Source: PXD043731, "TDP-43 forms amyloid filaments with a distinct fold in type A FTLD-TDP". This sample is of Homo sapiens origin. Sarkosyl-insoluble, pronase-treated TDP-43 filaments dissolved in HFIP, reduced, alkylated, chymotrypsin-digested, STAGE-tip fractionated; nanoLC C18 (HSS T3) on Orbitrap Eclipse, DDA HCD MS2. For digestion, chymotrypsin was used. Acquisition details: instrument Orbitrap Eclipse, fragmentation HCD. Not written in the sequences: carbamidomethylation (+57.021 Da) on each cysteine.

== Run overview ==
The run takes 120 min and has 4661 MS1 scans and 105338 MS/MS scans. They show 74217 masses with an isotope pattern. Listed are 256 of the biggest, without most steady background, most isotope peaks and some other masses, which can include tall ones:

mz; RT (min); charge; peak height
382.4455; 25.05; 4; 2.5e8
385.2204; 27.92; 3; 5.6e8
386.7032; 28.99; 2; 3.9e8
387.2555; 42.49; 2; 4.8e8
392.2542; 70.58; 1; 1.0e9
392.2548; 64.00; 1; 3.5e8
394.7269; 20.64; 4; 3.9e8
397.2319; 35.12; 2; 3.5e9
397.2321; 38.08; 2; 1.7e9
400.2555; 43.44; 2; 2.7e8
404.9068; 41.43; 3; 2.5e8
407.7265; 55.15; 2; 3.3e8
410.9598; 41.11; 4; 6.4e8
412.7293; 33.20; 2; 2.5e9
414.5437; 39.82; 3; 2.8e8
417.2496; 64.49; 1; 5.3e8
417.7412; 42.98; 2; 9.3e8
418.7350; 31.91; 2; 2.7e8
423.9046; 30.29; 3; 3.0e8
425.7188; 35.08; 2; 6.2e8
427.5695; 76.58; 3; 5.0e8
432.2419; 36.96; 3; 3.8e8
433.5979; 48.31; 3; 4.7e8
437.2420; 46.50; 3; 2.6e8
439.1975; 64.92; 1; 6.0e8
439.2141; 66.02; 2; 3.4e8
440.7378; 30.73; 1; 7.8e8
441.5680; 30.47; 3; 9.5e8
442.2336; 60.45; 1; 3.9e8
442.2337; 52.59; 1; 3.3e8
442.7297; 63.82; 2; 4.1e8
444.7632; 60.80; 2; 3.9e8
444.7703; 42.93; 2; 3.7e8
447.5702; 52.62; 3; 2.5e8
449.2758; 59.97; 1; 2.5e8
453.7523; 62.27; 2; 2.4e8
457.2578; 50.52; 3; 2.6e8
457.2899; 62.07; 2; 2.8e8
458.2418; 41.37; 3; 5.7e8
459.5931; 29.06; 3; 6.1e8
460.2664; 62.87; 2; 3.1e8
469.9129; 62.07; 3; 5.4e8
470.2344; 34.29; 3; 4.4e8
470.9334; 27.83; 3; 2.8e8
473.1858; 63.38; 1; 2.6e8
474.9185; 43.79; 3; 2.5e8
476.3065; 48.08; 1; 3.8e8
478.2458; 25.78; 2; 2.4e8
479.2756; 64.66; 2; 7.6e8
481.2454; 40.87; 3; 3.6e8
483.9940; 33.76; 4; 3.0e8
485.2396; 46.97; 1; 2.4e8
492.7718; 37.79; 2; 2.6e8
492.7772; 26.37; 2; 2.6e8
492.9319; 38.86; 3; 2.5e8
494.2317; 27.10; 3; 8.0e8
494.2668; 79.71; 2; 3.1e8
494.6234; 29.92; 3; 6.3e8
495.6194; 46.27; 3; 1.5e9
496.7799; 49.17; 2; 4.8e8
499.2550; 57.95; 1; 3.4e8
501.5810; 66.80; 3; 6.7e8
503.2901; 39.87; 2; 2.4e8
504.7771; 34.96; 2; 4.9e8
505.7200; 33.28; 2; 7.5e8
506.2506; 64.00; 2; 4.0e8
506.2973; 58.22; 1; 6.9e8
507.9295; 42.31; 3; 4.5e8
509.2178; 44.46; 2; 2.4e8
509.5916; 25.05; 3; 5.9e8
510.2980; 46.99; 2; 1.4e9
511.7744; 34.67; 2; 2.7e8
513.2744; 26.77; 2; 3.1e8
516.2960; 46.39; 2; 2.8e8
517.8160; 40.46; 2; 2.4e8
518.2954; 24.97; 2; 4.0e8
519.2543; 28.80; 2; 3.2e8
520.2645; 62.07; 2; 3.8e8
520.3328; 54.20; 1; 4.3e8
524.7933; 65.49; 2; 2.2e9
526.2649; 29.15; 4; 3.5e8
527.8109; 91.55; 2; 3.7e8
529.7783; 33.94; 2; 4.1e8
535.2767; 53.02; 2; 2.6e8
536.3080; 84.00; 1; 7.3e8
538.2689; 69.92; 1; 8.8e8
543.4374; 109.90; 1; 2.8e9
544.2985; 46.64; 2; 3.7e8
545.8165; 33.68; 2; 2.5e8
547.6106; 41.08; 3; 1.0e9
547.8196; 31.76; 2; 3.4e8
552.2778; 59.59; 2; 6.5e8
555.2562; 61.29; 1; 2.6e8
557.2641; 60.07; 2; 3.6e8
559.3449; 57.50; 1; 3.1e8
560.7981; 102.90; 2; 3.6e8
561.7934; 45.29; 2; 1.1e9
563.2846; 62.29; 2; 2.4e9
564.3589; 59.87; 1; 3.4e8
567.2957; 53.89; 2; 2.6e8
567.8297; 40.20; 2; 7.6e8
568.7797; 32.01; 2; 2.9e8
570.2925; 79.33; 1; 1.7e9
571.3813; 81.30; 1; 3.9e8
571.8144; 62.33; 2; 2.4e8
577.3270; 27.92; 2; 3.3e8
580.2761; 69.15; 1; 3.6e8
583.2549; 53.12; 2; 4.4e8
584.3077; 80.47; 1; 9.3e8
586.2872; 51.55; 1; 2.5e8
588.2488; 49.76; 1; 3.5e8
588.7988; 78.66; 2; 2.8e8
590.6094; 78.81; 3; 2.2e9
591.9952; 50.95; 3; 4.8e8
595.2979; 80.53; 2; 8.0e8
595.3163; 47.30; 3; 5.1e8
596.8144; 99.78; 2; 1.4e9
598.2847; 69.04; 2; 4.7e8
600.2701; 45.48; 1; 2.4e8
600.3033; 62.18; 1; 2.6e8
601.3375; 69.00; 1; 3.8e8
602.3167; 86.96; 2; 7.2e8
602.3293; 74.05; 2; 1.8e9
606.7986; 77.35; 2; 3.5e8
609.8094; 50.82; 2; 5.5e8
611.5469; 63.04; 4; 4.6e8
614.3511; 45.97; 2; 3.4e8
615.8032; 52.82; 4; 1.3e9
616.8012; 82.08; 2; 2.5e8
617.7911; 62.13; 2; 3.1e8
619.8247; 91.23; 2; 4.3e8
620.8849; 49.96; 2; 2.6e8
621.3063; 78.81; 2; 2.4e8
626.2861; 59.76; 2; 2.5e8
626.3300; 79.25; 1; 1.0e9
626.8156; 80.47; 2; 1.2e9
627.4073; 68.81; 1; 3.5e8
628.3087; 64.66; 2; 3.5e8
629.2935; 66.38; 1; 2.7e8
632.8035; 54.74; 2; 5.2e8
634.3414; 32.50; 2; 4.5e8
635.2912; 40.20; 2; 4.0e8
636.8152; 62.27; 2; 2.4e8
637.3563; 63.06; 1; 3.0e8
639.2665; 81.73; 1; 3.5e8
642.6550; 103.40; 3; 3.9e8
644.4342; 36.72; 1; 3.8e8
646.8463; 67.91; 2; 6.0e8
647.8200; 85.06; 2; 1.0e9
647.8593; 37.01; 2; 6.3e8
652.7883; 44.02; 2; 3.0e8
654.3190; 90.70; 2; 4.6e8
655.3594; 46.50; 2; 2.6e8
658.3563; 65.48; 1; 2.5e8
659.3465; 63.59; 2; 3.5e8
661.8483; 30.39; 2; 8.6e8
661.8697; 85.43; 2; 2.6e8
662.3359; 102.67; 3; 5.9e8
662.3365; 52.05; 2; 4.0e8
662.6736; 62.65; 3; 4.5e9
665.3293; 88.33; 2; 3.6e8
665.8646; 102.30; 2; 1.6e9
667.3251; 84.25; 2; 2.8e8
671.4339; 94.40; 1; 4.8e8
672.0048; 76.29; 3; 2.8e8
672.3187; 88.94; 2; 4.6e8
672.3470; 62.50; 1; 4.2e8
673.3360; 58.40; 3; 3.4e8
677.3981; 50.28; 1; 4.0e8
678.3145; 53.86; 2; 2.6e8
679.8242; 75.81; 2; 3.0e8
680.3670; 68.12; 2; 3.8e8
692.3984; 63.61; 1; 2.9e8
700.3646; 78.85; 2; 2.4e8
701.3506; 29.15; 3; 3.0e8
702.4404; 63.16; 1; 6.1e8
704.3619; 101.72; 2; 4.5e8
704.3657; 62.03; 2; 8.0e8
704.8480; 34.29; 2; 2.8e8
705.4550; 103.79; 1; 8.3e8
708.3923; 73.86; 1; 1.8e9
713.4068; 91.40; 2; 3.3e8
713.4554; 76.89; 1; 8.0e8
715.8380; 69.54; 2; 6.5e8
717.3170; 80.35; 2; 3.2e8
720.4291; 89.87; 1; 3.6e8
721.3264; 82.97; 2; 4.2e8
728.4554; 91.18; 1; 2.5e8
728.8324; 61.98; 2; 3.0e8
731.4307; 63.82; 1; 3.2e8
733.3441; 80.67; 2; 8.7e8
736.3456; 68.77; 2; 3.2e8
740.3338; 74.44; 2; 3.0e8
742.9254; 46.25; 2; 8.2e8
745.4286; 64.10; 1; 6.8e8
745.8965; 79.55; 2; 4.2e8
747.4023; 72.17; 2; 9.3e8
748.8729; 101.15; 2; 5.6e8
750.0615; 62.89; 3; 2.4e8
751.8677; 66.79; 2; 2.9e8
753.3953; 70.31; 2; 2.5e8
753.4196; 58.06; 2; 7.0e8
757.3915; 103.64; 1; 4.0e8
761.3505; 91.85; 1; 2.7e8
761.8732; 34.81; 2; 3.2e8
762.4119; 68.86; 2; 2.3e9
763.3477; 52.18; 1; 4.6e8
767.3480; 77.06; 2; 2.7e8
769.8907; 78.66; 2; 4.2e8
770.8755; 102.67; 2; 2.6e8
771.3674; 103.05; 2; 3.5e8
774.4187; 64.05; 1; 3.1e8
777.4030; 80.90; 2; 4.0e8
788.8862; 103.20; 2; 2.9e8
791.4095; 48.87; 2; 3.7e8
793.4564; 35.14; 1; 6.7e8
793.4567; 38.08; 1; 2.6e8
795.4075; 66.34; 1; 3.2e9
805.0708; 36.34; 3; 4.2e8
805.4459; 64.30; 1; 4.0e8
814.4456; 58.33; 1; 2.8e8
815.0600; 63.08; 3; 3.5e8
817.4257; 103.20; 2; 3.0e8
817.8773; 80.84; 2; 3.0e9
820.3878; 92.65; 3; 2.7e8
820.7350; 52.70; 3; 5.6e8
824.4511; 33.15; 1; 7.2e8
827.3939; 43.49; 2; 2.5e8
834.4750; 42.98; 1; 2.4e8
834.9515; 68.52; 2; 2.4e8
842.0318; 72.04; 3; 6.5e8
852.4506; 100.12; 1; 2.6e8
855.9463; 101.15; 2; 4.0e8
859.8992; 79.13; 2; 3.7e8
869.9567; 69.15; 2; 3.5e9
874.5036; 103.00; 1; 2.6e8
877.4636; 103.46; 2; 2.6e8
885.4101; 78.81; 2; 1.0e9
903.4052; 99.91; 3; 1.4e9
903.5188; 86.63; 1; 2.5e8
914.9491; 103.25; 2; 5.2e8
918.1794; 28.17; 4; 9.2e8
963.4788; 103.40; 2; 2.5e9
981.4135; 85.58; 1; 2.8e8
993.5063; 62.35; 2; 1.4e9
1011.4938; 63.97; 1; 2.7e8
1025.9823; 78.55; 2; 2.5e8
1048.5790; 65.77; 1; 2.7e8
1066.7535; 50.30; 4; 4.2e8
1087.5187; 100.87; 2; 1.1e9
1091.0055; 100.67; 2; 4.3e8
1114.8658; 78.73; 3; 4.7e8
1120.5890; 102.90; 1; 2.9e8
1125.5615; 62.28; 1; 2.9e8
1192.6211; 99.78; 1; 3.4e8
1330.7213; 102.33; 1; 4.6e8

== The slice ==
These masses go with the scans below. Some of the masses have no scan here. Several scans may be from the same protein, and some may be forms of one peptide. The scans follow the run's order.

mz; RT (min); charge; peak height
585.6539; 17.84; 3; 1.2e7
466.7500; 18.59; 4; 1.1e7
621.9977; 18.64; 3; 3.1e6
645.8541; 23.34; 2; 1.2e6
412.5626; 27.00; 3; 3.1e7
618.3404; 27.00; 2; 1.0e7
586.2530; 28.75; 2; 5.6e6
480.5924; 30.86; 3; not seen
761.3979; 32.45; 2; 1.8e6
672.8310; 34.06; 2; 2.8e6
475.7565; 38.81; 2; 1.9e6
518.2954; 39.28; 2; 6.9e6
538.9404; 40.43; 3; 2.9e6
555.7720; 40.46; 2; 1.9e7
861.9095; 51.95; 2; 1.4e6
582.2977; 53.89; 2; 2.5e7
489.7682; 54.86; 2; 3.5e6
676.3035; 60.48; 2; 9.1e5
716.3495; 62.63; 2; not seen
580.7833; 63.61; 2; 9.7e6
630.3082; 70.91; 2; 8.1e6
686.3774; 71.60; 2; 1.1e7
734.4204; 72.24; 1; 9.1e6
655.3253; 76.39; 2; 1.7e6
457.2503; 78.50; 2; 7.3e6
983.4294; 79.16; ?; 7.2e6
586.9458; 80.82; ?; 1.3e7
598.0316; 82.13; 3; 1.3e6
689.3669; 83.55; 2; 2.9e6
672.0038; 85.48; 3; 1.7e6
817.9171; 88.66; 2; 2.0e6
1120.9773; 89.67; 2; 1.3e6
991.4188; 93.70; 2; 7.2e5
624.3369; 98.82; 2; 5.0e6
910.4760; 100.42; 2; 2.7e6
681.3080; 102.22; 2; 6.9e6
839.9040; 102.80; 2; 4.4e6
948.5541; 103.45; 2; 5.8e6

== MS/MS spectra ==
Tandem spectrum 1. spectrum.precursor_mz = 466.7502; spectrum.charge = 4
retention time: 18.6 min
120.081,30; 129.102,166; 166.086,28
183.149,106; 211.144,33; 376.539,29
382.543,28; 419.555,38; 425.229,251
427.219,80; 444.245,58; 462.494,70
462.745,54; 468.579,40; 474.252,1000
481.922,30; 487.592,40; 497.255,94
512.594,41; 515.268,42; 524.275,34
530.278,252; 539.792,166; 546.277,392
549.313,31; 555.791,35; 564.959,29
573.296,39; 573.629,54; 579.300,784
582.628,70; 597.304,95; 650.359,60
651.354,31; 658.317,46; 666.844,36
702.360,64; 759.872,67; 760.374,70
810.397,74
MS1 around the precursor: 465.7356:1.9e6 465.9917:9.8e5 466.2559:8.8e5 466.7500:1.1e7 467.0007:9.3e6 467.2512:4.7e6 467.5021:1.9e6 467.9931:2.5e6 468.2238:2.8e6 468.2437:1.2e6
Top hit: KVTDARDGQSRTVRQF
Assignment confidence: confident, 99%
Protein: Receptor-type tyrosine-protein phosphatase S (PTPRS, Q13332) (or a close relative)
Ions assigned: 120.08 -> imm. F, 166.09 -> y1, 211.14 -> b2-NH3, 427.22 -> b4-NH3, 444.25 -> b4, 462.49 -> precursor-NH3++++, 462.75 -> precursor-NH3++++ M+1, 474.25 -> y12+++, 512.59 -> y13+++, 539.79 -> y9++, 546.28 -> y14+++, 549.31 -> y4, 579.30 -> y15+++, 597.30 -> y10++, 650.36 -> y5, 666.84 -> y11-NH3++, 702.36 -> y12-NH3++, 759.87 -> y13-NH3++, 760.37 -> y13-NH3++ M+1, 810.40 -> y14-NH3++

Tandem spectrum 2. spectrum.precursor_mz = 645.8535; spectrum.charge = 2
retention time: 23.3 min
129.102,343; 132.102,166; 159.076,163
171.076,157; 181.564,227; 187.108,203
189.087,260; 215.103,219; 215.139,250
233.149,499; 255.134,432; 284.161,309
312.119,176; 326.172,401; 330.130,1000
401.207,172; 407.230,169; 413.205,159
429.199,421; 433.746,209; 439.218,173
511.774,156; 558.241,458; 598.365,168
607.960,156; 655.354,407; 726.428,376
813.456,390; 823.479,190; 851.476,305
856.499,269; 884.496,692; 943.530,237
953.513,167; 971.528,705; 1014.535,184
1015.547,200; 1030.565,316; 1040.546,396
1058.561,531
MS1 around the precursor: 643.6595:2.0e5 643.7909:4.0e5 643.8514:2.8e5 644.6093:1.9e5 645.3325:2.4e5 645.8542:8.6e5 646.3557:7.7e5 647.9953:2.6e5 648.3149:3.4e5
Top hit: IVRQTQSASSTL
Assignment confidence: confident, 99%
Protein: Mitogen-activated protein kinase kinase kinase kinase 4 (MAP4K4, O95819)
Ions assigned: 132.10 -> y1, 215.14 -> y2-H2O, 233.15 -> y2, 407.23 -> b7++, 433.75 -> b8-H2O++, 598.37 -> b5, 726.43 -> b6, 813.46 -> b7, 856.50 -> a8, 884.50 -> b8, 943.53 -> a9, 953.51 -> b9-H2O, 971.53 -> b9, 1030.57 -> a10, 1040.55 -> b10-H2O, 1058.56 -> b10

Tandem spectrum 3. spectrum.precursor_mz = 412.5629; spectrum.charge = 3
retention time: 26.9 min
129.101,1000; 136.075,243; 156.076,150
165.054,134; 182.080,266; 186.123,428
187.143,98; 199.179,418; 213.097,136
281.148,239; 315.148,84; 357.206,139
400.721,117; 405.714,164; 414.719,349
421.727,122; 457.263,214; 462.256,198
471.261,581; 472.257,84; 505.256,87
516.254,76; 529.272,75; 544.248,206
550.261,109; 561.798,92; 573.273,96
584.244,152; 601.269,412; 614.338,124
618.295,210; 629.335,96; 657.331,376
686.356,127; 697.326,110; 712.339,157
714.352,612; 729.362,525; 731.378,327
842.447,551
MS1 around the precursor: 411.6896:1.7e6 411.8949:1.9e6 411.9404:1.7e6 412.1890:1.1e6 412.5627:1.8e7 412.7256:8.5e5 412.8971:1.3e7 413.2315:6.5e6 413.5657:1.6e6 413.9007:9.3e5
Top hit: LLDRSGQGKVY
Assignment confidence: fairly confident, 90%
Protein: Mitogen-activated protein kinase kinase kinase kinase 4 (MAP4K4, O95819) (or a close relative)
Ions assigned: 136.08 -> imm. Y, 182.08 -> y1, 199.18 -> a2, 281.15 -> y2, 405.71 -> b8-NH3++, 505.26 -> y9++, 561.80 -> y10++

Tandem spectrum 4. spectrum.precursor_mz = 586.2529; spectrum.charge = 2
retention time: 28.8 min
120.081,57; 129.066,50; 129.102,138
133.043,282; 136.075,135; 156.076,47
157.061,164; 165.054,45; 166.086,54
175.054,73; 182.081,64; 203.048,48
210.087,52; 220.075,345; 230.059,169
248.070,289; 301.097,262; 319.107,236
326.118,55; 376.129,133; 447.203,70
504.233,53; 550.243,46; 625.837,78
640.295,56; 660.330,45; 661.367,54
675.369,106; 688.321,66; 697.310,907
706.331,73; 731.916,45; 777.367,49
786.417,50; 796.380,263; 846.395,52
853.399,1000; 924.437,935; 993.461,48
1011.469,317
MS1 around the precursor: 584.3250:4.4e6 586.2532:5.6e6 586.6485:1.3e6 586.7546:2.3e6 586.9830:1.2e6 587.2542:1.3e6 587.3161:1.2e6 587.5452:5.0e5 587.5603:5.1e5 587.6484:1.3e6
Top hit: CSAGVGRTGCF
Assignment confidence: confident, 99%
Protein: Receptor-type tyrosine-protein phosphatase S (PTPRS, Q13332) (or a close relative)
Ions assigned: 120.08 -> imm. F, 129.07 -> internal-AG, 133.04 -> a1, 166.09 -> y1, 220.08 -> a2, 230.06 -> b2-H2O, 248.07 -> b2, 301.10 -> b3-H2O, 319.11 -> b3, 326.12 -> y2, 376.13 -> b4, 640.30 -> y5, 660.33 -> a7, 688.32 -> b7, 697.31 -> y6, 796.38 -> y7, 846.40 -> b9, 853.40 -> y8, 924.44 -> y9, 993.46 -> y10-H2O, 1011.47 -> y10

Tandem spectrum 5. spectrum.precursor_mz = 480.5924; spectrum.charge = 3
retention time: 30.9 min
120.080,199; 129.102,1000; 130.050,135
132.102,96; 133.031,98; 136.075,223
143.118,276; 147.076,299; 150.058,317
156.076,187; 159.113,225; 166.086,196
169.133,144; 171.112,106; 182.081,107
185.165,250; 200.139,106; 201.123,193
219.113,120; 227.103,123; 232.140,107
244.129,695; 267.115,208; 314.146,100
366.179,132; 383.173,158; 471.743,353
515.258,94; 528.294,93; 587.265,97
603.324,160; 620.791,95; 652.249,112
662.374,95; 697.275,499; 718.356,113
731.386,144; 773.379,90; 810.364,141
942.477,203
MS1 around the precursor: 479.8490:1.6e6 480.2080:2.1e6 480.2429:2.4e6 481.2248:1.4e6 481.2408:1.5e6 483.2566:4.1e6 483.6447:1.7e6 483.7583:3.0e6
Top hit: IVGIDPNGAAGKDGR
Assignment confidence: fairly confident, 90%
Protein: Multiple PDZ domain protein (MPDZ, O75970)
Ions assigned: 185.17 -> a2, 232.14 -> y2, 471.74 -> y10++, 515.26 -> y5-NH3, 603.32 -> y6, 731.39 -> y8, 942.48 -> y10

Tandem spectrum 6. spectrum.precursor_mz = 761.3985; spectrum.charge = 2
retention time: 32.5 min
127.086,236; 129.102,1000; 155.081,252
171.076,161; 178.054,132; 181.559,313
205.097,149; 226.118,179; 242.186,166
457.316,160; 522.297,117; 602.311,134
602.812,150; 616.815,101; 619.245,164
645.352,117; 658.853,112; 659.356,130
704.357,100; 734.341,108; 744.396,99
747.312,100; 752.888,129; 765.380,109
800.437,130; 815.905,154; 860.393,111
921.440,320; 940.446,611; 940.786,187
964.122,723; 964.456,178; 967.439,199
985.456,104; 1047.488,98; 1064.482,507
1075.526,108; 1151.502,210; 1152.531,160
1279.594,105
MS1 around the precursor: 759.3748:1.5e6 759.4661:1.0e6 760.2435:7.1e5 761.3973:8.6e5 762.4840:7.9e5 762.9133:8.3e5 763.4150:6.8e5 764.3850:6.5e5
Top hit: IKKSPPGHDDQLW with an M+1 precursor
Assignment confidence: confident, 99%
Protein: Mitogen-activated protein kinase kinase kinase kinase 4 (MAP4K4, O95819)
Ions assigned: 205.10 -> y1, 242.19 -> b2, 457.32 -> b4, 602.31 -> b11++, 602.81 -> b11++ M+1, 619.25 -> internal-PPGHDD, 658.85 -> b12++, 659.36 -> b12++ M+1, 704.36 -> y12++, 967.44 -> y8, 1064.48 -> y9, 1151.50 -> y10, 1279.59 -> y11

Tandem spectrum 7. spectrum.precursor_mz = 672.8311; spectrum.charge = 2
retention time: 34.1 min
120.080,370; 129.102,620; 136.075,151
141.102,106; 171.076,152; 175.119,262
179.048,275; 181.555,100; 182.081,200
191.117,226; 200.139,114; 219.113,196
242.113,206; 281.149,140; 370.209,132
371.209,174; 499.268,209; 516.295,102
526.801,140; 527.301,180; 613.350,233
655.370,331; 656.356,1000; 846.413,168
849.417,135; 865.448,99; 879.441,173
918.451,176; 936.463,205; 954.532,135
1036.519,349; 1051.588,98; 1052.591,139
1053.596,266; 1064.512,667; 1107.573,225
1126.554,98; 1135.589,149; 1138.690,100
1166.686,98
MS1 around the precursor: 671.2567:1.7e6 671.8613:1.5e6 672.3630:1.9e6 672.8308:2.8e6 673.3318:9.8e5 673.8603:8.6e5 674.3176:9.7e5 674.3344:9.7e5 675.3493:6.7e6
Top hit: FASVRSGGSSQVY
Assignment confidence: fairly confident, 90%
Protein: Mitogen-activated protein kinase kinase kinase kinase 4 (MAP4K4, O95819) (or a close relative)
Ions assigned: 120.08 -> imm. F, 136.08 -> imm. Y, 182.08 -> y1, 191.12 -> a2, 219.11 -> b2, 281.15 -> y2, 849.42 -> b9, 918.45 -> b10-H2O, 1036.52 -> a11, 1064.51 -> b11, 1126.55 -> y11

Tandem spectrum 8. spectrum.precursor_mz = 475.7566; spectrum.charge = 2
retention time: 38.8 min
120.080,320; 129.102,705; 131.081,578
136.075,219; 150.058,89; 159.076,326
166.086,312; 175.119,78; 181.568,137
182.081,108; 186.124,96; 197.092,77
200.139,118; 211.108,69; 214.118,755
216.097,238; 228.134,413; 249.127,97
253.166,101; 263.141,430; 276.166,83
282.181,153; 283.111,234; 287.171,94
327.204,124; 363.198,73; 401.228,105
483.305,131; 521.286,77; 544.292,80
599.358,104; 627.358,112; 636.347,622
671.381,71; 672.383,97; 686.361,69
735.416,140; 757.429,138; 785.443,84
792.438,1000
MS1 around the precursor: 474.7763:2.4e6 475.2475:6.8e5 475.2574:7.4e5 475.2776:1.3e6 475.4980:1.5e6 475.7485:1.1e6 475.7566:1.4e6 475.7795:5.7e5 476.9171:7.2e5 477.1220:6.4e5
Top hit: SAGVGRTGVF
Assignment confidence: confident, 99%
Protein: Receptor-type tyrosine-protein phosphatase S (PTPRS, Q13332) (or a close relative)
Ions assigned: 120.08 -> imm. F, 131.08 -> a2, 159.08 -> b2, 166.09 -> y1, 214.12 -> internal-GVG, 216.10 -> b3, 228.13 -> internal-AGV, 636.35 -> y6, 686.36 -> b8, 735.42 -> y7, 792.44 -> y8

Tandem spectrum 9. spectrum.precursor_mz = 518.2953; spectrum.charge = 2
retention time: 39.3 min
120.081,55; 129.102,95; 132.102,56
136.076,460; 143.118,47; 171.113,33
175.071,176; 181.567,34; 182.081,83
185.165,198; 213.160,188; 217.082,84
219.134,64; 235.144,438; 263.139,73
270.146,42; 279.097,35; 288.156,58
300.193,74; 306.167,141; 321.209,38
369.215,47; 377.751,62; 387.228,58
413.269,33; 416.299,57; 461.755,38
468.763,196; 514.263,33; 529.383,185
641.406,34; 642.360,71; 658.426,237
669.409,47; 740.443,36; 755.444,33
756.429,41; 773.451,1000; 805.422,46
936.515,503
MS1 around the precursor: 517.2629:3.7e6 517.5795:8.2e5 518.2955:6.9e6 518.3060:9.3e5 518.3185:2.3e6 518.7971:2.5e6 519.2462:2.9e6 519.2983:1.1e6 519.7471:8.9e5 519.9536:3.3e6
Top hit: VYDEIRKL
Assignment confidence: confident, 99%
Protein: Sodium/potassium-transporting ATPase subunit alpha-3 (ATP1A3, P13637) (or a close relative)
Ions assigned: 132.10 -> y1, 136.08 -> imm. Y, 235.14 -> a2, 263.14 -> b2, 279.10 -> internal-YD, 387.23 -> y6++, 416.30 -> y3, 468.76 -> y7++, 514.26 -> internal-DEIR, 529.38 -> y4, 658.43 -> y5, 755.44 -> y6-H2O, 756.43 -> y6-NH3, 773.45 -> y6, 936.52 -> y7

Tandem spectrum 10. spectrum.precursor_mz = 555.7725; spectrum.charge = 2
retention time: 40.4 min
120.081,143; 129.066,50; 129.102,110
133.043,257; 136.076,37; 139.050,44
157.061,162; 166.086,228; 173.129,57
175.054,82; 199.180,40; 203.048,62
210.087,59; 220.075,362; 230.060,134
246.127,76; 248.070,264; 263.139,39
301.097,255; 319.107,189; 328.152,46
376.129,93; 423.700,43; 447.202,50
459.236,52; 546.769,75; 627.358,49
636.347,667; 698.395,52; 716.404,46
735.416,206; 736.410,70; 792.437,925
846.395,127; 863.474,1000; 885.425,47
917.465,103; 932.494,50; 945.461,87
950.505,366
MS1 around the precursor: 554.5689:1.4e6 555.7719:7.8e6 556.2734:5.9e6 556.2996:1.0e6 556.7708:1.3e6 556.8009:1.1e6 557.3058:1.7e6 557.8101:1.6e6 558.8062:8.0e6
Against scan 8, this peptide measures about 160.03 Da heavier. The peaks in common include that scan's y1, y6, y7 and y8. Moved by the same mass: that scan's b2 to 319.11 (b3 here), b3 to 376.13 (b4 here), b8 to 846.40 (b9 here).
Top hit: CSAGVGRTGVF
Assignment confidence: confident, 99%
Protein: Receptor-type tyrosine-protein phosphatase S (PTPRS, Q13332) (or a close relative)
Ions assigned: 120.08 -> imm. F, 129.07 -> internal-AG, 133.04 -> a1, 166.09 -> y1, 220.08 -> a2, 230.06 -> b2-H2O, 248.07 -> b2, 301.10 -> b3-H2O, 319.11 -> b3, 376.13 -> b4, 423.70 -> b9++, 546.77 -> precursor-H2O++, 636.35 -> y6, 735.42 -> y7, 792.44 -> y8, 846.40 -> b9, 863.47 -> y9, 917.47 -> a10, 932.49 -> y10-H2O, 945.46 -> b10, 950.51 -> y10

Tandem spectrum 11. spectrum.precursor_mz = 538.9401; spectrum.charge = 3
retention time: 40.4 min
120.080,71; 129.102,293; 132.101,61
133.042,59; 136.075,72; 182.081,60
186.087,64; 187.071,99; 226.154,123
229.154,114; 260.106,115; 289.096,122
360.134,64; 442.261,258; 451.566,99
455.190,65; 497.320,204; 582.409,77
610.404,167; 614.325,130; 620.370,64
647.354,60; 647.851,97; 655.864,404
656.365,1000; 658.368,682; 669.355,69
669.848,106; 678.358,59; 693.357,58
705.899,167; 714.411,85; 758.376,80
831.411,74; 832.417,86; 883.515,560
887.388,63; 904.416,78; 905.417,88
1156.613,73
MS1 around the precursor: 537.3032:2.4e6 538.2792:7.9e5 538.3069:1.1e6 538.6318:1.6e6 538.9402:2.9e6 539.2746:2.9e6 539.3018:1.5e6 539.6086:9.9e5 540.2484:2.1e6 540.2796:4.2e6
Top hit: VCQATGDPKPRVTW
Assignment confidence: fairly confident, 90%
Protein: Receptor-type tyrosine-protein phosphatase S (PTPRS, Q13332)
Ions assigned: 133.04 -> imm. C(cam), 260.11 -> b2, 360.13 -> internal-CQA, 442.26 -> y7++, 614.33 -> y11++, 658.37 -> y5, 669.36 -> y12-H2O++, 669.85 -> y12-NH3++, 678.36 -> y12++, 758.38 -> y13++, 883.52 -> y7, 1156.61 -> y10

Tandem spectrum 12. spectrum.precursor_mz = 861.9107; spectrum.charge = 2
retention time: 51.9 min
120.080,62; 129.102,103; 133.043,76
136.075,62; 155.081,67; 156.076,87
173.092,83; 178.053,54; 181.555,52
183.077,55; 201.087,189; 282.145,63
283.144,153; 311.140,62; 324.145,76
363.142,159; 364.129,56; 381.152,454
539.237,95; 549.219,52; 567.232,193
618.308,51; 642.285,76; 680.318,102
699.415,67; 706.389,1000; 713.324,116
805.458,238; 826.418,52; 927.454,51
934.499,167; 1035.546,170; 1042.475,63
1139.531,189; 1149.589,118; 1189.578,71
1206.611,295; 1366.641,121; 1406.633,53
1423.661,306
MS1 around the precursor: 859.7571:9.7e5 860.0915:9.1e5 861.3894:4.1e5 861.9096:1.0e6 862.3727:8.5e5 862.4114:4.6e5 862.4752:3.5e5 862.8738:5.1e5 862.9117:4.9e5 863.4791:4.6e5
Top hit: EAVGCGNTEVPARSLY
Assignment confidence: confident, 99%
Protein: Receptor-type tyrosine-protein phosphatase S (PTPRS, Q13332)
Ions assigned: 133.04 -> imm. C(cam), 136.08 -> imm. Y, 173.09 -> a2, 183.08 -> b2-H2O, 201.09 -> b2, 282.15 -> b3-H2O, 706.39 -> y6, 805.46 -> y7, 934.50 -> y8, 1035.55 -> y9, 1149.59 -> y10, 1189.58 -> y11-NH3, 1206.61 -> y11, 1366.64 -> y12, 1406.63 -> y13-NH3, 1423.66 -> y13

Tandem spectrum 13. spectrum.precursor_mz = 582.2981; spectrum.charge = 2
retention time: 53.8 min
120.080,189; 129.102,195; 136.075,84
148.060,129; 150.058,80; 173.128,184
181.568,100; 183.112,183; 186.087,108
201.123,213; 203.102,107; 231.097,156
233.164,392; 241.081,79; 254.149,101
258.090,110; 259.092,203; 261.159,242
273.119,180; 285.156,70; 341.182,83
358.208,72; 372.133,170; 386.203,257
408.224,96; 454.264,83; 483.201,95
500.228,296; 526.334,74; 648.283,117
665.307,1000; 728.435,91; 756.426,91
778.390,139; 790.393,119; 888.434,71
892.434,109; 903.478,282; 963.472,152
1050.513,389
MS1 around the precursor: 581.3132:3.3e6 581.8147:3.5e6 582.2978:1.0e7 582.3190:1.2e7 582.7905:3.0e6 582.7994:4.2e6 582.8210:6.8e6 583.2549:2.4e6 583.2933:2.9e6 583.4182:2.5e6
Top hit: ISANLPCNKF
Assignment confidence: confident, 99%
Protein: Receptor-type tyrosine-protein phosphatase S (PTPRS, Q13332) (or a close relative)
Ions assigned: 120.08 -> imm. F, 173.13 -> a2, 183.11 -> b2-H2O, 186.09 -> internal-AN, 201.12 -> b2, 254.15 -> b3-H2O, 258.09 -> internal-PC, 273.12 -> internal-SAN, 358.21 -> a4, 372.13 -> internal-PCN, 386.20 -> b4, 408.22 -> y3, 500.23 -> internal-PCNK, 648.28 -> y5-NH3, 665.31 -> y5, 778.39 -> y6, 892.43 -> y7, 963.47 -> y8

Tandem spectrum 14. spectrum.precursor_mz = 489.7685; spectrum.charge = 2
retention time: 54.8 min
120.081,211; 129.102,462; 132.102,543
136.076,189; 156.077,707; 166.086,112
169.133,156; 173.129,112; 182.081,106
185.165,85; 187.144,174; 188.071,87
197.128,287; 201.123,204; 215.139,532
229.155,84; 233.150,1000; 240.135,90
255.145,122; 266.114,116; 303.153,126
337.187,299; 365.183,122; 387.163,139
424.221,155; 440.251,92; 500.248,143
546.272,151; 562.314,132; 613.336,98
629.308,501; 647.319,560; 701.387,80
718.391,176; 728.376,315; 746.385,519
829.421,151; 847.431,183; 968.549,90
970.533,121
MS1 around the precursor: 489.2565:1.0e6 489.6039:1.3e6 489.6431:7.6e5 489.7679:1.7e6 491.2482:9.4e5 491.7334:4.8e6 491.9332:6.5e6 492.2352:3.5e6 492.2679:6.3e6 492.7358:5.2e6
Top hit: KCSLGTVTL
Assignment confidence: confident, 99%
Protein: Multiple PDZ domain protein (MPDZ, O75970)
Ions assigned: 132.10 -> y1, 173.13 -> internal-SL-CO, 201.12 -> internal-SL, 215.14 -> y2-H2O, 233.15 -> y2, 365.18 -> b7-NH3++, 424.22 -> b8++, 546.27 -> b5, 629.31 -> b6-H2O, 647.32 -> b6, 718.39 -> a7, 728.38 -> b7-H2O, 746.39 -> b7, 829.42 -> b8-H2O, 847.43 -> b8

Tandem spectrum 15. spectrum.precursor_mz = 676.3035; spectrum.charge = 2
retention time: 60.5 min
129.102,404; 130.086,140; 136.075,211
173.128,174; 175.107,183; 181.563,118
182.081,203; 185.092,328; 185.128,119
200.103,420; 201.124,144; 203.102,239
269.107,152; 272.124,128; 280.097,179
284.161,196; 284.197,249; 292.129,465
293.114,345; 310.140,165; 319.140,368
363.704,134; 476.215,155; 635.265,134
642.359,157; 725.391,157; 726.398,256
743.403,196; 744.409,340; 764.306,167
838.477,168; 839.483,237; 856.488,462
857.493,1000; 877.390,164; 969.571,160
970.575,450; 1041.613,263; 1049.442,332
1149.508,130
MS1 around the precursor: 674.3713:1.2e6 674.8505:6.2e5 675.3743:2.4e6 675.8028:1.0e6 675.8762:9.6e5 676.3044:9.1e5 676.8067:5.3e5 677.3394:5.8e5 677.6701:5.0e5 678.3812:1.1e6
Top hit: TTVGDLEGCVHY with an M+1 precursor
Assignment confidence: confident, 99%
Protein: Mitogen-activated protein kinase kinase kinase kinase 4 (MAP4K4, O95819)
Ions assigned: 136.08 -> imm. Y, 175.11 -> a2, 182.08 -> y1, 185.09 -> b2-H2O, 203.10 -> b2, 272.12 -> internal-VGD, 284.16 -> b3-H2O, 319.14 -> y2, 635.27 -> y5, 764.31 -> y6, 877.39 -> y7, 1049.44 -> y9

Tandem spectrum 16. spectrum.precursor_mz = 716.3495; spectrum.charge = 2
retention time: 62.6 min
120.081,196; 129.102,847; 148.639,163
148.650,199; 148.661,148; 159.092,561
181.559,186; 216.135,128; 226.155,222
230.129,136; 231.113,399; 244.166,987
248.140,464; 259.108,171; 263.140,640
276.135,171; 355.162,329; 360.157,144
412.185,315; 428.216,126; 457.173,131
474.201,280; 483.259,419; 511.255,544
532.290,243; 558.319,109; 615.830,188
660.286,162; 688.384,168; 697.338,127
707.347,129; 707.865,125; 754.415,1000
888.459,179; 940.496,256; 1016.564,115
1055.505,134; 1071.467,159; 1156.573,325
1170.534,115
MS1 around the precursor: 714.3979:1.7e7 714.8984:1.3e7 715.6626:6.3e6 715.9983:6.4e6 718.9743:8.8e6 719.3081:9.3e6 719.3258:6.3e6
Top hit: QFTDWPEQGVPK
Assignment confidence: fairly confident, 90%
Protein: Receptor-type tyrosine-protein phosphatase S (PTPRS, Q13332) (or a close relative)
Ions assigned: 120.08 -> imm. F, 129.10 -> y1-H2O, 159.09 -> imm. W, 226.16 -> y2-H2O, 244.17 -> y2, 248.14 -> a2, 259.11 -> b2-NH3, 276.14 -> b2, 355.16 -> internal-PEQ, 360.16 -> b3-NH3, 412.19 -> internal-PEQG, 474.20 -> b4-H2O, 511.26 -> internal-PEQGV, 660.29 -> b5-H2O, 707.35 -> precursor-H2O++, 754.42 -> y7, 940.50 -> y8, 1055.51 -> y9, 1071.47 -> b9-H2O, 1156.57 -> y10, 1170.53 -> b10-H2O

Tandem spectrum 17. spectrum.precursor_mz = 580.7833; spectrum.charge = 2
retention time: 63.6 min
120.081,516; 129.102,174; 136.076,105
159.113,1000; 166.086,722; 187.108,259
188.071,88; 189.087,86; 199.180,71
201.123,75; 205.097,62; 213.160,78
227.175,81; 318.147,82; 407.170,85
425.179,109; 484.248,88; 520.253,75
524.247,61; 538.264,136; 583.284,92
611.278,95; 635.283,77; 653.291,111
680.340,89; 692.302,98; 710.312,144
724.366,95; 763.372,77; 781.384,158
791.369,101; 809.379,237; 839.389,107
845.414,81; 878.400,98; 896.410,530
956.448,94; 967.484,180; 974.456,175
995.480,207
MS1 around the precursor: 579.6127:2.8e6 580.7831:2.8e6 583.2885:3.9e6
Top hit: SVETGHLDGVF
Assignment confidence: confident, 99%
Protein: Mitogen-activated protein kinase kinase kinase kinase 4 (MAP4K4, O95819) (or a close relative)
Ions assigned: 120.08 -> imm. F, 159.11 -> a2, 166.09 -> y1, 187.11 -> b2, 425.18 -> internal-ETGH, 583.28 -> a6, 611.28 -> b6, 724.37 -> b7, 839.39 -> b8, 845.41 -> y8, 878.40 -> b9-H2O, 896.41 -> b9, 956.45 -> y9-H2O, 967.48 -> a10, 974.46 -> y9, 995.48 -> b10

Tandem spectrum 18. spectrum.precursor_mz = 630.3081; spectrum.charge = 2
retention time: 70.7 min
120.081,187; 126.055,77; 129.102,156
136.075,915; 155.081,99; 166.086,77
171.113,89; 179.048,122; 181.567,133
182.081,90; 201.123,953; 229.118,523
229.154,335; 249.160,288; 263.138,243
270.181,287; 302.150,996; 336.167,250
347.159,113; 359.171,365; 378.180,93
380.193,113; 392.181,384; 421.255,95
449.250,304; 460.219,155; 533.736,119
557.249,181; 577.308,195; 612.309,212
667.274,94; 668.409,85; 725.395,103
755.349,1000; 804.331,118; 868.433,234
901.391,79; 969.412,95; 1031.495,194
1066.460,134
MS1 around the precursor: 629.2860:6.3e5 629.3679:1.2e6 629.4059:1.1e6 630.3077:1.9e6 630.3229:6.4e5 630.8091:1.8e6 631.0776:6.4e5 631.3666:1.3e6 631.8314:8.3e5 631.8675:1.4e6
Top hit: DIYLPTHIQC
Assignment confidence: confident, 99%
Protein: Mitogen-activated protein kinase kinase kinase kinase 4 (MAP4K4, O95819)
Ions assigned: 136.08 -> imm. Y, 179.05 -> y1, 201.12 -> a2, 229.12 -> b2, 336.17 -> internal-PTH, 378.18 -> y6++, 392.18 -> b3, 449.25 -> internal-LPTH, 557.25 -> y4, 577.31 -> internal-PTHIQ, 755.35 -> y6, 868.43 -> y7, 1031.50 -> y8

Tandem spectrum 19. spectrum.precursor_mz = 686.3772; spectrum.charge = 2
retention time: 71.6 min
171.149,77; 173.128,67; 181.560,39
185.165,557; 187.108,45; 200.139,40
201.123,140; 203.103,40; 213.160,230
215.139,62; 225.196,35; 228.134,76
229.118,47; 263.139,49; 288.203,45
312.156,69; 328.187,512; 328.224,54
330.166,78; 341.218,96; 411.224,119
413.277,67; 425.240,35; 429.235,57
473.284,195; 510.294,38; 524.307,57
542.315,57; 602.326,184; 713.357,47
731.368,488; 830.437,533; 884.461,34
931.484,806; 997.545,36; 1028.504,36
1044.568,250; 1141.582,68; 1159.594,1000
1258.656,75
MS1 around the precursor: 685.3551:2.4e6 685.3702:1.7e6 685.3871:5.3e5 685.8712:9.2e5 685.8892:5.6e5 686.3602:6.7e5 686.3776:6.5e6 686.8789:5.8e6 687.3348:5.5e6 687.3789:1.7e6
Top hit: LVDLTVEEGQRL
Assignment confidence: confident, 99%
Protein: Mitogen-activated protein kinase kinase kinase kinase 4 (MAP4K4, O95819) (or a close relative)
Ions assigned: 173.13 -> internal-TV-CO, 185.17 -> a2, 201.12 -> internal-TV, 213.16 -> b2, 215.14 -> internal-LT, 229.12 -> internal-DL, 288.20 -> y2, 312.16 -> internal-DLT-H2O, 328.19 -> b3, 330.17 -> internal-DLT, 429.24 -> internal-VDLT, 473.28 -> y4, 524.31 -> b5-H2O, 542.32 -> b5, 602.33 -> y5, 713.36 -> y6-H2O, 731.37 -> y6, 830.44 -> y7, 931.48 -> y8, 1044.57 -> y9, 1141.58 -> y10-H2O, 1159.59 -> y10, 1258.66 -> y11

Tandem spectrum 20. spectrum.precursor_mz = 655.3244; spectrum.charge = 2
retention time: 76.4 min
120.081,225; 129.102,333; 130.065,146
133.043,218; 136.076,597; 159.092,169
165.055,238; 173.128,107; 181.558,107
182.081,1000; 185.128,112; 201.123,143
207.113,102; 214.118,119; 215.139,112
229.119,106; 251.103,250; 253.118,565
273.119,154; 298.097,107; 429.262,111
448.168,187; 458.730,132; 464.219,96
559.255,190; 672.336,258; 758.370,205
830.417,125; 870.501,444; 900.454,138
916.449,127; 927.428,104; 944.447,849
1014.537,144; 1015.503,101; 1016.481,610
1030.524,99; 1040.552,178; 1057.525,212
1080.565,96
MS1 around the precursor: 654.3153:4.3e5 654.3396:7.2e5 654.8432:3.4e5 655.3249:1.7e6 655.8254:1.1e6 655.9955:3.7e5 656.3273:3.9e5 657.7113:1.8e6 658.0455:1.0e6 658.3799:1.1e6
Top hit: GNTLKEDWIAY
Assignment confidence: confident, 99%
Protein: Mitogen-activated protein kinase kinase kinase kinase 4 (MAP4K4, O95819)
Ions assigned: 136.08 -> imm. Y, 159.09 -> imm. W, 182.08 -> y1, 185.13 -> internal-IA, 215.14 -> internal-TL, 253.12 -> y2, 273.12 -> b3, 559.26 -> internal-KEDW, 758.37 -> b7, 916.45 -> a8, 927.43 -> b8-NH3, 944.45 -> b8, 1057.53 -> b9

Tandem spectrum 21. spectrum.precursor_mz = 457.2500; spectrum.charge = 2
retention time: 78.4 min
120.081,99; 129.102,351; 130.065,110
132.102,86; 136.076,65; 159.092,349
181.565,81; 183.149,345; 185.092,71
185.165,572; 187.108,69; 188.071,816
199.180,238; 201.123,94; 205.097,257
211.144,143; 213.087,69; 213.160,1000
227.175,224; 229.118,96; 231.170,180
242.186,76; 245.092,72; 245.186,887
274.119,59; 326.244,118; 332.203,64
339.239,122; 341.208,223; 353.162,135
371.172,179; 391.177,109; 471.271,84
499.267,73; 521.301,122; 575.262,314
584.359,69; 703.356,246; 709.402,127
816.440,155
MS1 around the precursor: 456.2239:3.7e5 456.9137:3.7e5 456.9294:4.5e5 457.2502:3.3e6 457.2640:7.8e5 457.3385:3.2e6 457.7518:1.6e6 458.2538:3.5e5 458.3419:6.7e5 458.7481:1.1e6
Top hit: PLKPSWW
Assignment confidence: confident, 99%
Protein: Sodium/potassium-transporting ATPase subunit alpha-3 (ATP1A3, P13637)
Ions assigned: 159.09 -> imm. W, 183.15 -> a2, 205.10 -> y1, 211.14 -> b2, 339.24 -> b3, 353.16 -> internal-PSW-H2O, 371.17 -> internal-PSW, 391.18 -> y2, 499.27 -> internal-KPSW, 575.26 -> y4, 703.36 -> y5, 709.40 -> b6, 816.44 -> y6

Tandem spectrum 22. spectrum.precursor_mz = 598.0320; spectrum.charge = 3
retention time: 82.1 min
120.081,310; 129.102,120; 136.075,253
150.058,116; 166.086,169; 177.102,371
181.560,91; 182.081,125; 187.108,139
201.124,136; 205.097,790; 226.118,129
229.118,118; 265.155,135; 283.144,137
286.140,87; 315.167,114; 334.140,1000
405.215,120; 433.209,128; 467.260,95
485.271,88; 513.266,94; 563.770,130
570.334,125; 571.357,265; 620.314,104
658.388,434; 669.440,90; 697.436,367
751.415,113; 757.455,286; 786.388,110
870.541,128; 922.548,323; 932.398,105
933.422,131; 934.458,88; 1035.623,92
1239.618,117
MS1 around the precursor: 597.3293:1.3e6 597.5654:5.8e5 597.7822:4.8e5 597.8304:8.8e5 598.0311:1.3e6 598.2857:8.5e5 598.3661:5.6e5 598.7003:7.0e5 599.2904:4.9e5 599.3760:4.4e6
Top hit: VIARGSLPQLVSPIVSR
Assignment confidence: fairly confident, 90%
Protein: Multiple PDZ domain protein (MPDZ, O75970)
Ions assigned: 571.36 -> y5, 658.39 -> y6, 669.44 -> a7, 697.44 -> b7, 757.46 -> y7, 870.54 -> y8, 922.55 -> b9, 1035.62 -> b10

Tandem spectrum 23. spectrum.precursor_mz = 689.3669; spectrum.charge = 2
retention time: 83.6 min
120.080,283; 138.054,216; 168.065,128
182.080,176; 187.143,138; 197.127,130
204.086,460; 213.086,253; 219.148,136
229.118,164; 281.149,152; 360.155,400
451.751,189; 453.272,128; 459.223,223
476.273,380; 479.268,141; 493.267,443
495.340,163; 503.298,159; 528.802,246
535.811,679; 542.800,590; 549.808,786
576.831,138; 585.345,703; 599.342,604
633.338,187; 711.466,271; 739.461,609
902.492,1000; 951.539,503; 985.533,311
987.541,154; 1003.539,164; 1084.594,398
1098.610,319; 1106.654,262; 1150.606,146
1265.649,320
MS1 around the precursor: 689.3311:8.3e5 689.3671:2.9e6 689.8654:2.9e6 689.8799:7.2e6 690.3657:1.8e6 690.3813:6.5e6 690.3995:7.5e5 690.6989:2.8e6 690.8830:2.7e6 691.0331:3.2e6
Top hit: LTENAEVKLVDF
Assignment confidence: tentative, 40%
Next best: something unlisted, tentative, 60%
Protein: Mitogen-activated protein kinase kinase kinase kinase 4 (MAP4K4, O95819) (or a close relative), if the peptide is right
Ions assigned: 120.08 -> imm. F, 187.14 -> a2, 197.13 -> b2-H2O, 451.75 -> y8-H2O++, 493.27 -> y4, 902.49 -> y8-H2O

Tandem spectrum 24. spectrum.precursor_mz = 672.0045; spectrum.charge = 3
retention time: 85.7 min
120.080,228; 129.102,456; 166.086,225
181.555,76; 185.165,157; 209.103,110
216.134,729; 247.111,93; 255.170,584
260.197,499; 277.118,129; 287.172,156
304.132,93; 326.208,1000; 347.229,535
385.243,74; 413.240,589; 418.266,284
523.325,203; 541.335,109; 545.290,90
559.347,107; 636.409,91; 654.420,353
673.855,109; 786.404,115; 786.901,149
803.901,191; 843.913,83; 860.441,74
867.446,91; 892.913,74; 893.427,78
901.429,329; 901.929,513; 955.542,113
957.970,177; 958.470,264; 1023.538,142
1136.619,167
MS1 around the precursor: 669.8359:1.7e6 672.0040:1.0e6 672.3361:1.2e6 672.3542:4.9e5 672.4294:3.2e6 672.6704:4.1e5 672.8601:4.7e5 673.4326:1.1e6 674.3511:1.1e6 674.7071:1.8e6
Top hit: KLAQVEPGEHVTGMELEF
Assignment confidence: fairly confident, 90%
Protein: Receptor-type tyrosine-protein phosphatase S (PTPRS, Q13332)
Ions assigned: 120.08 -> imm. F, 166.09 -> y1, 277.12 -> y2-H2O, 523.33 -> b5-NH3, 545.29 -> b10++, 673.86 -> b13++, 803.90 -> b15++, 860.44 -> b16++

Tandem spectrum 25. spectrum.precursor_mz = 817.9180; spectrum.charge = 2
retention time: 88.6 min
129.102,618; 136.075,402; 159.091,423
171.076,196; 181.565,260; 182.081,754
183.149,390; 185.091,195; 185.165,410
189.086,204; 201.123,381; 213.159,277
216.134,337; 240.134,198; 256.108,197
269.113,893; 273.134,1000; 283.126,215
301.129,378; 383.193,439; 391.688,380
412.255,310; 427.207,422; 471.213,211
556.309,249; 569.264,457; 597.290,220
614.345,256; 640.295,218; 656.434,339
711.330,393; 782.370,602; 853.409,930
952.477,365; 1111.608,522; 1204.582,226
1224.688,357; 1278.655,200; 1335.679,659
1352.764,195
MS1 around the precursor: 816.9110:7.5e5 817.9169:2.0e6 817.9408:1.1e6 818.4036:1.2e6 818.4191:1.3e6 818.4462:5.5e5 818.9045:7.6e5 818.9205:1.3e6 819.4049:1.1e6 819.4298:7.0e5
Top hit: VLPIGDADAAAAVTTSY
Assignment confidence: fairly confident, 90%
Protein: MAP6 domain-containing protein 1 (MAP6D1, Q9H9H5)
Ions assigned: 136.08 -> imm. Y, 182.08 -> y1, 185.17 -> a2, 213.16 -> b2, 269.11 -> y2, 471.21 -> y4

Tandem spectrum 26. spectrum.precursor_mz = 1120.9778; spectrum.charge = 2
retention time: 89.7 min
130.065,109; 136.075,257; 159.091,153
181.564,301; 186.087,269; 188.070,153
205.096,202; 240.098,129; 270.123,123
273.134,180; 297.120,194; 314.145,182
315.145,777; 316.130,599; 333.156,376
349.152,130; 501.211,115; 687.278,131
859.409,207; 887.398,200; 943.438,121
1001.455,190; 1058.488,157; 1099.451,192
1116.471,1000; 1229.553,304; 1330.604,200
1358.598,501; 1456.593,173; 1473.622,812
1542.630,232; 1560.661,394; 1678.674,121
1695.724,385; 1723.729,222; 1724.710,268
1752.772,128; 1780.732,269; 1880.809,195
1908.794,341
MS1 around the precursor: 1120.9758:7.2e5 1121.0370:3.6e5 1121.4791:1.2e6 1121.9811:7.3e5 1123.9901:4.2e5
Top hit: NWDDRTVNDLEDSYGQQW
Assignment confidence: confident, 99%
Protein: Sodium/potassium-transporting ATPase subunit alpha-3 (ATP1A3, P13637)
Ions assigned: 136.08 -> imm. Y, 159.09 -> imm. W, 186.09 -> internal-GQ, 205.10 -> y1, 273.13 -> a2, 314.15 -> internal-GQQ, 315.15 -> y2-H2O, 316.13 -> y2-NH3, 333.16 -> y2, 349.15 -> internal-YGQ, 501.21 -> y4-NH3, 687.28 -> b5, 859.41 -> a7, 887.40 -> b7, 1001.46 -> b8, 1099.45 -> b9-NH3, 1116.47 -> b9, 1229.55 -> b10, 1330.60 -> a11, 1358.60 -> b11, 1456.59 -> b12-NH3, 1473.62 -> b12, 1542.63 -> b13-H2O, 1560.66 -> b13, 1695.72 -> a14, 1723.73 -> b14, 1780.73 -> b15, 1880.81 -> a16, 1908.79 -> b16

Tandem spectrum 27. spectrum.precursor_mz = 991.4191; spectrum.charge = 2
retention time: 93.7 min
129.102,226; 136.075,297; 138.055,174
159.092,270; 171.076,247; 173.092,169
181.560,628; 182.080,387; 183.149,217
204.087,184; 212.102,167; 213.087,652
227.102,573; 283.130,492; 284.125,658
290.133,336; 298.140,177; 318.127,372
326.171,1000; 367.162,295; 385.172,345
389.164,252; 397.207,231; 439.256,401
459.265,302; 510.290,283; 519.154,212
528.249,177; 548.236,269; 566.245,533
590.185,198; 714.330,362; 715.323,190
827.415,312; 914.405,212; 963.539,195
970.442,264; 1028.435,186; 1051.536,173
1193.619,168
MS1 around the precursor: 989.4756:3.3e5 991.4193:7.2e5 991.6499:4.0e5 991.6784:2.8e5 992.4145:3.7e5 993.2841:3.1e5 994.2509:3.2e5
Top hit: WMAPEVIACDENPDATY
Assignment confidence: fairly confident, 90%
Protein: Mitogen-activated protein kinase kinase kinase kinase 4 (MAP4K4, O95819) (or a close relative)
Ions assigned: 136.08 -> imm. Y, 159.09 -> imm. W, 182.08 -> y1, 283.13 -> y2, 284.13 -> internal-PDA, 290.13 -> a2, 298.14 -> internal-APE, 318.13 -> b2, 326.17 -> internal-PEV, 385.17 -> internal-PDAT, 389.16 -> b3, 397.21 -> internal-APEV, 439.26 -> internal-PEVI, 510.29 -> internal-PEVIA, 519.15 -> internal-CDEN, 548.24 -> y5-H2O, 566.25 -> y5, 714.33 -> b6, 827.42 -> b7

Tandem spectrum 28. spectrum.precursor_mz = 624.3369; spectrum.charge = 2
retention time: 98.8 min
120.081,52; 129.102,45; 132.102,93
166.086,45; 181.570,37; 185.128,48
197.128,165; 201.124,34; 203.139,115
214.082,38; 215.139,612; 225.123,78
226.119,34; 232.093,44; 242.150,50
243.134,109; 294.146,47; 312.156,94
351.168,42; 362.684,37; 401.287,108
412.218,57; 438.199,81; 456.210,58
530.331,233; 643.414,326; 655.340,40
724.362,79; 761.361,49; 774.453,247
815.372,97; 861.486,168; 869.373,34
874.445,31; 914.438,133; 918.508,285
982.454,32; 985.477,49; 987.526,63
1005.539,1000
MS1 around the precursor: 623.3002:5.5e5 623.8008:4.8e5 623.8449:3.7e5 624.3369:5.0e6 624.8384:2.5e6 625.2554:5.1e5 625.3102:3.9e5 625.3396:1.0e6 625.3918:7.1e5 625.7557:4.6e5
Top hit: EISGSMIERIL
Assignment confidence: confident, 99%
Protein: Rho guanine nucleotide exchange factor 7 (ARHGEF7, Q14155)
Ions assigned: 132.10 -> y1, 201.12 -> internal-IS, 214.08 -> internal-SGS-H2O, 215.14 -> a2, 225.12 -> b2-H2O, 232.09 -> internal-SGS, 243.13 -> b2, 312.16 -> b3-H2O, 401.29 -> y3, 456.21 -> b5-H2O, 530.33 -> y4, 643.41 -> y5, 774.45 -> y6, 861.49 -> y7, 918.51 -> y8, 985.48 -> b9-H2O, 987.53 -> y9-H2O, 1005.54 -> y9

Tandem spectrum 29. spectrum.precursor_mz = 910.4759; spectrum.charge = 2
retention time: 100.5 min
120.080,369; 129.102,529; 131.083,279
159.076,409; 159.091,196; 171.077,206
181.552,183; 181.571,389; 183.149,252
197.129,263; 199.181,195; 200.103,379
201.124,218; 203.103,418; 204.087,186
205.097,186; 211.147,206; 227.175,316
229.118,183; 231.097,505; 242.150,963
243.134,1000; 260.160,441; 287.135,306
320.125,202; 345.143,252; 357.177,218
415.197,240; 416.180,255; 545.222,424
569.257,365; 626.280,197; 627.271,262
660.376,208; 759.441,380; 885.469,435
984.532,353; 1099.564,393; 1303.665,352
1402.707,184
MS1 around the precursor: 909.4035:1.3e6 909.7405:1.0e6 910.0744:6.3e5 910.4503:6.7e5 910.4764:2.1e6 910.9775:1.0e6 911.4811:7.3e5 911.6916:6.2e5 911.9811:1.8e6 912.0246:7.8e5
Top hit: TENAEVKLVDFGVSAQL
Assignment confidence: confident, 99%
Protein: Mitogen-activated protein kinase kinase kinase kinase 4 (MAP4K4, O95819) (or a close relative)
Ions assigned: 120.08 -> imm. F, 131.08 -> internal-SA-CO, 159.08 -> internal-SA, 200.10 -> internal-AQ, 201.12 -> internal-EV-CO, 203.10 -> a2, 205.10 -> internal-FG, 229.12 -> internal-EV, 231.10 -> b2, 242.15 -> y2-H2O, 243.13 -> y2-NH3, 260.16 -> y2, 287.14 -> internal-SAQ, 320.13 -> internal-DFG, 345.14 -> b3, 416.18 -> b4, 545.22 -> b5, 626.28 -> b6-H2O, 627.27 -> b6-NH3, 885.47 -> b8, 984.53 -> b9, 1099.56 -> b10, 1303.67 -> b12, 1402.71 -> b13

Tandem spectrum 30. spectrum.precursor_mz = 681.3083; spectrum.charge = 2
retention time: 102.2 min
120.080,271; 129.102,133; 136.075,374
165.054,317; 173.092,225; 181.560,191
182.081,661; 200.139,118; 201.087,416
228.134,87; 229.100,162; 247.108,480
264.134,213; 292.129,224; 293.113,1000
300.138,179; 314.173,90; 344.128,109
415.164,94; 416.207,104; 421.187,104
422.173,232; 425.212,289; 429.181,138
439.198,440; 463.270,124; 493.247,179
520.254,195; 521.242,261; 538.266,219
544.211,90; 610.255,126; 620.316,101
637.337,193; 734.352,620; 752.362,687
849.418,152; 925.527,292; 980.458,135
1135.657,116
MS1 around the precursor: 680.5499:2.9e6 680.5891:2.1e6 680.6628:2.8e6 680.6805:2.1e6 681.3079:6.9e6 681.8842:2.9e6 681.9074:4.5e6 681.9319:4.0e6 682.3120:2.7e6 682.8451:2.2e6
Top hit: QYFVVDPMAEY
Assignment confidence: confident, 99%
Protein: Receptor-type tyrosine-protein phosphatase S (PTPRS, Q13332) (or a close relative)
Ions assigned: 120.08 -> imm. F, 136.08 -> imm. Y, 173.09 -> internal-AE-CO, 182.08 -> y1, 201.09 -> internal-AE, 229.10 -> internal-PM, 264.13 -> a2, 292.13 -> b2, 293.11 -> y2-H2O, 300.14 -> internal-PMA, 314.17 -> internal-VVD, 344.13 -> internal-DPM, 415.16 -> internal-DPMA, 421.19 -> b3-H2O, 422.17 -> b3-NH3, 429.18 -> internal-PMAE, 439.20 -> b3, 520.25 -> b4-H2O, 521.24 -> b4-NH3, 538.27 -> b4, 610.26 -> y5, 637.34 -> b5, 734.35 -> b6-H2O, 752.36 -> b6, 849.42 -> b7, 980.46 -> b8

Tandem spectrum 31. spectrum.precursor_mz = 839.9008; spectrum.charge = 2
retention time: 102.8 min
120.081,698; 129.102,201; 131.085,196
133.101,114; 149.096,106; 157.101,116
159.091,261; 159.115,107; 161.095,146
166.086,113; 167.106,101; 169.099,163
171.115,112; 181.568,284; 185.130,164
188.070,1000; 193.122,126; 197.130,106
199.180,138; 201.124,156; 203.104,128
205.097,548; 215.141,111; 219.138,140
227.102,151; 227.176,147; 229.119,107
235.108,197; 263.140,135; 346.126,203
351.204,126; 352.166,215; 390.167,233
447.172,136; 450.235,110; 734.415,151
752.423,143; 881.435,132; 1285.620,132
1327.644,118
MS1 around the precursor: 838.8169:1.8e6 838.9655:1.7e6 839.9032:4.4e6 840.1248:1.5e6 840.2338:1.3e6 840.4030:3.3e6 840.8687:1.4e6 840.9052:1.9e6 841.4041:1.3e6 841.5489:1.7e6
Top hit: IATQGPLAETTEDFW
Assignment confidence: fairly confident, 90%
Protein: Receptor-type tyrosine-protein phosphatase S (PTPRS, Q13332) (or a close relative)
Ions assigned: 120.08 -> imm. F, 159.09 -> imm. W, 185.13 -> b2, 205.10 -> y1, 346.13 -> internal-TED, 352.17 -> y2, 447.17 -> internal-TTED, 734.42 -> b8-H2O, 752.42 -> b8, 1327.64 -> b13

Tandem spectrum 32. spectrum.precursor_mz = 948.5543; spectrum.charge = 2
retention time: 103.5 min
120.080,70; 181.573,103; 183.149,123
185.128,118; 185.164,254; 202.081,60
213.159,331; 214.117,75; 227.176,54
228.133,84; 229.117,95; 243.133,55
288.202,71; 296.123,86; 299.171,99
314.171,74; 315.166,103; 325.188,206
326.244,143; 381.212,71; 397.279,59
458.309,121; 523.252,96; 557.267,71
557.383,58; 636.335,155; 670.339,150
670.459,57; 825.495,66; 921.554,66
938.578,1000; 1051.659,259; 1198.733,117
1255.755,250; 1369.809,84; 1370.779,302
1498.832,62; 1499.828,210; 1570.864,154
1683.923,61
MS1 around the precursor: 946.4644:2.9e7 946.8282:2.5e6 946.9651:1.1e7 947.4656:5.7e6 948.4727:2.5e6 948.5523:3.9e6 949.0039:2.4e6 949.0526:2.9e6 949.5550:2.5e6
Top hit: VILAEN(deam)GFLPGNLVGIRL
Assignment confidence: confident, 99%
Protein: Sodium/potassium-transporting ATPase subunit alpha-3 (ATP1A3, P13637)
Ions assigned: 120.08 -> imm. F, 185.13 -> internal-LA, 185.16 -> a2, 213.16 -> b2, 227.18 -> internal-IL, 228.13 -> internal-NL, 288.20 -> y2, 314.17 -> internal-LAE, 326.24 -> b3, 397.28 -> b4, 458.31 -> y4, 557.38 -> y5, 670.46 -> y6, 921.55 -> y9-NH3, 938.58 -> y9, 1051.66 -> y10, 1198.73 -> y11, 1255.76 -> y12, 1370.78 -> y13, 1499.83 -> y14, 1570.86 -> y15, 1683.92 -> y16

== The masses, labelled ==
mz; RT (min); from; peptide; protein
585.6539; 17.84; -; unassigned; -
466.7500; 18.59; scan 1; KVTDARDGQSRTVRQF; PTPRS (or a close relative)
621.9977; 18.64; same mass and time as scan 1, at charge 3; KVTDARDGQSRTVRQF; PTPRS (or a close relative)
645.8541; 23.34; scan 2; IVRQTQSASSTL; MAP4K4
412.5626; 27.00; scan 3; LLDRSGQGKVY; MAP4K4 (or a close relative)
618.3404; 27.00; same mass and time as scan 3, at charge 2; LLDRSGQGKVY; MAP4K4 (or a close relative)
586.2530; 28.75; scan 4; CSAGVGRTGCF; PTPRS (or a close relative)
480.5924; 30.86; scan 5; IVGIDPNGAAGKDGR; MPDZ
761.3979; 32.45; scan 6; IKKSPPGHDDQLW with an M+1 precursor; MAP4K4
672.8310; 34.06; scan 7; FASVRSGGSSQVY; MAP4K4 (or a close relative)
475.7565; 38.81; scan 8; SAGVGRTGVF; PTPRS (or a close relative)
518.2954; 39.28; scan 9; VYDEIRKL; ATP1A3 (or a close relative)
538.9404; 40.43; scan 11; VCQATGDPKPRVTW; PTPRS
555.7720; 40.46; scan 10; CSAGVGRTGVF; PTPRS (or a close relative)
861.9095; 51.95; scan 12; EAVGCGNTEVPARSLY; PTPRS
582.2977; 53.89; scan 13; ISANLPCNKF; PTPRS (or a close relative)
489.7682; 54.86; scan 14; KCSLGTVTL; MPDZ
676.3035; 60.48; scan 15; TTVGDLEGCVHY with an M+1 precursor; MAP4K4
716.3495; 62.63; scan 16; QFTDWPEQGVPK; PTPRS (or a close relative)
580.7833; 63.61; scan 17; SVETGHLDGVF; MAP4K4 (or a close relative)
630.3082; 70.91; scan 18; DIYLPTHIQC; MAP4K4
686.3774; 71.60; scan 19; LVDLTVEEGQRL; MAP4K4 (or a close relative)
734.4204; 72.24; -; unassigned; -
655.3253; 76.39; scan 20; GNTLKEDWIAY; MAP4K4
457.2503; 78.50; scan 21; PLKPSWW; ATP1A3
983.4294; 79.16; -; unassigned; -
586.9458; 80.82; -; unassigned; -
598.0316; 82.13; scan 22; VIARGSLPQLVSPIVSR; MPDZ
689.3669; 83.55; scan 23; LTENAEVKLVDF (only a guess); MAP4K4 (or a close relative), if the peptide is right
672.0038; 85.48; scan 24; KLAQVEPGEHVTGMELEF; PTPRS
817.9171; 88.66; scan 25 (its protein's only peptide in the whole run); VLPIGDADAAAAVTTSY; MAP6D1 (rests on one peptide)
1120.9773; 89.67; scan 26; NWDDRTVNDLEDSYGQQW; ATP1A3
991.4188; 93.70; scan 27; WMAPEVIACDENPDATY; MAP4K4 (or a close relative)
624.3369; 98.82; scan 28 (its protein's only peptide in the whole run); EISGSMIERIL; ARHGEF7 (rests on one peptide)
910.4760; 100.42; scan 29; TENAEVKLVDFGVSAQL; MAP4K4 (or a close relative)
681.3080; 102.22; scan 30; QYFVVDPMAEY; PTPRS (or a close relative)
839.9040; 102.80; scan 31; IATQGPLAETTEDFW; PTPRS (or a close relative)
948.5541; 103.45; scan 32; VILAEN(deam)GFLPGNLVGIRL; ATP1A3

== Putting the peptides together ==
- Scans 1, 4, 8, 10, 11, 12, 13, 16, 24, 30 and 31: 11 peptides of Receptor-type tyrosine-protein phosphatase S (PTPRS, Q13332). These scans cover residues 53-66, 1589-1599, 1647-1662, 1667-1684, 1698-1707, 1751-1765, 1803-1813, 1824-1851 and 1880-1890 of its 1948 residues. 8 of the peptides could also come from a close relative.
- Scans 2, 3, 6, 7, 15, 17, 18, 19, 20, 27 and 29: 11 peptides of Mitogen-activated protein kinase kinase kinase kinase 4 (MAP4K4, O95819). These scans cover residues 90-102, 122-132, 162-178, 194-210, 836-847, 949-959, 1015-1026, 1073-1084, 1106-1115, 1185-1195 and 1215-1227 of its 1239 residues. 6 of the peptides could also come from a close relative. Scan 23 may belong here too.
- Scans 5, 14 and 22: 3 peptides of Multiple PDZ domain protein (MPDZ, O75970). These scans cover residues 219-235, 1377-1391 and 1793-1801 of its 2070 residues.
- Scans 9, 21, 26 and 32: 4 peptides of Sodium/potassium-transporting ATPase subunit alpha-3 (ATP1A3, P13637). These scans cover residues 861-896, 972-978 and 990-997 of its 1013 residues. 1 of the peptides could also come from a close relative.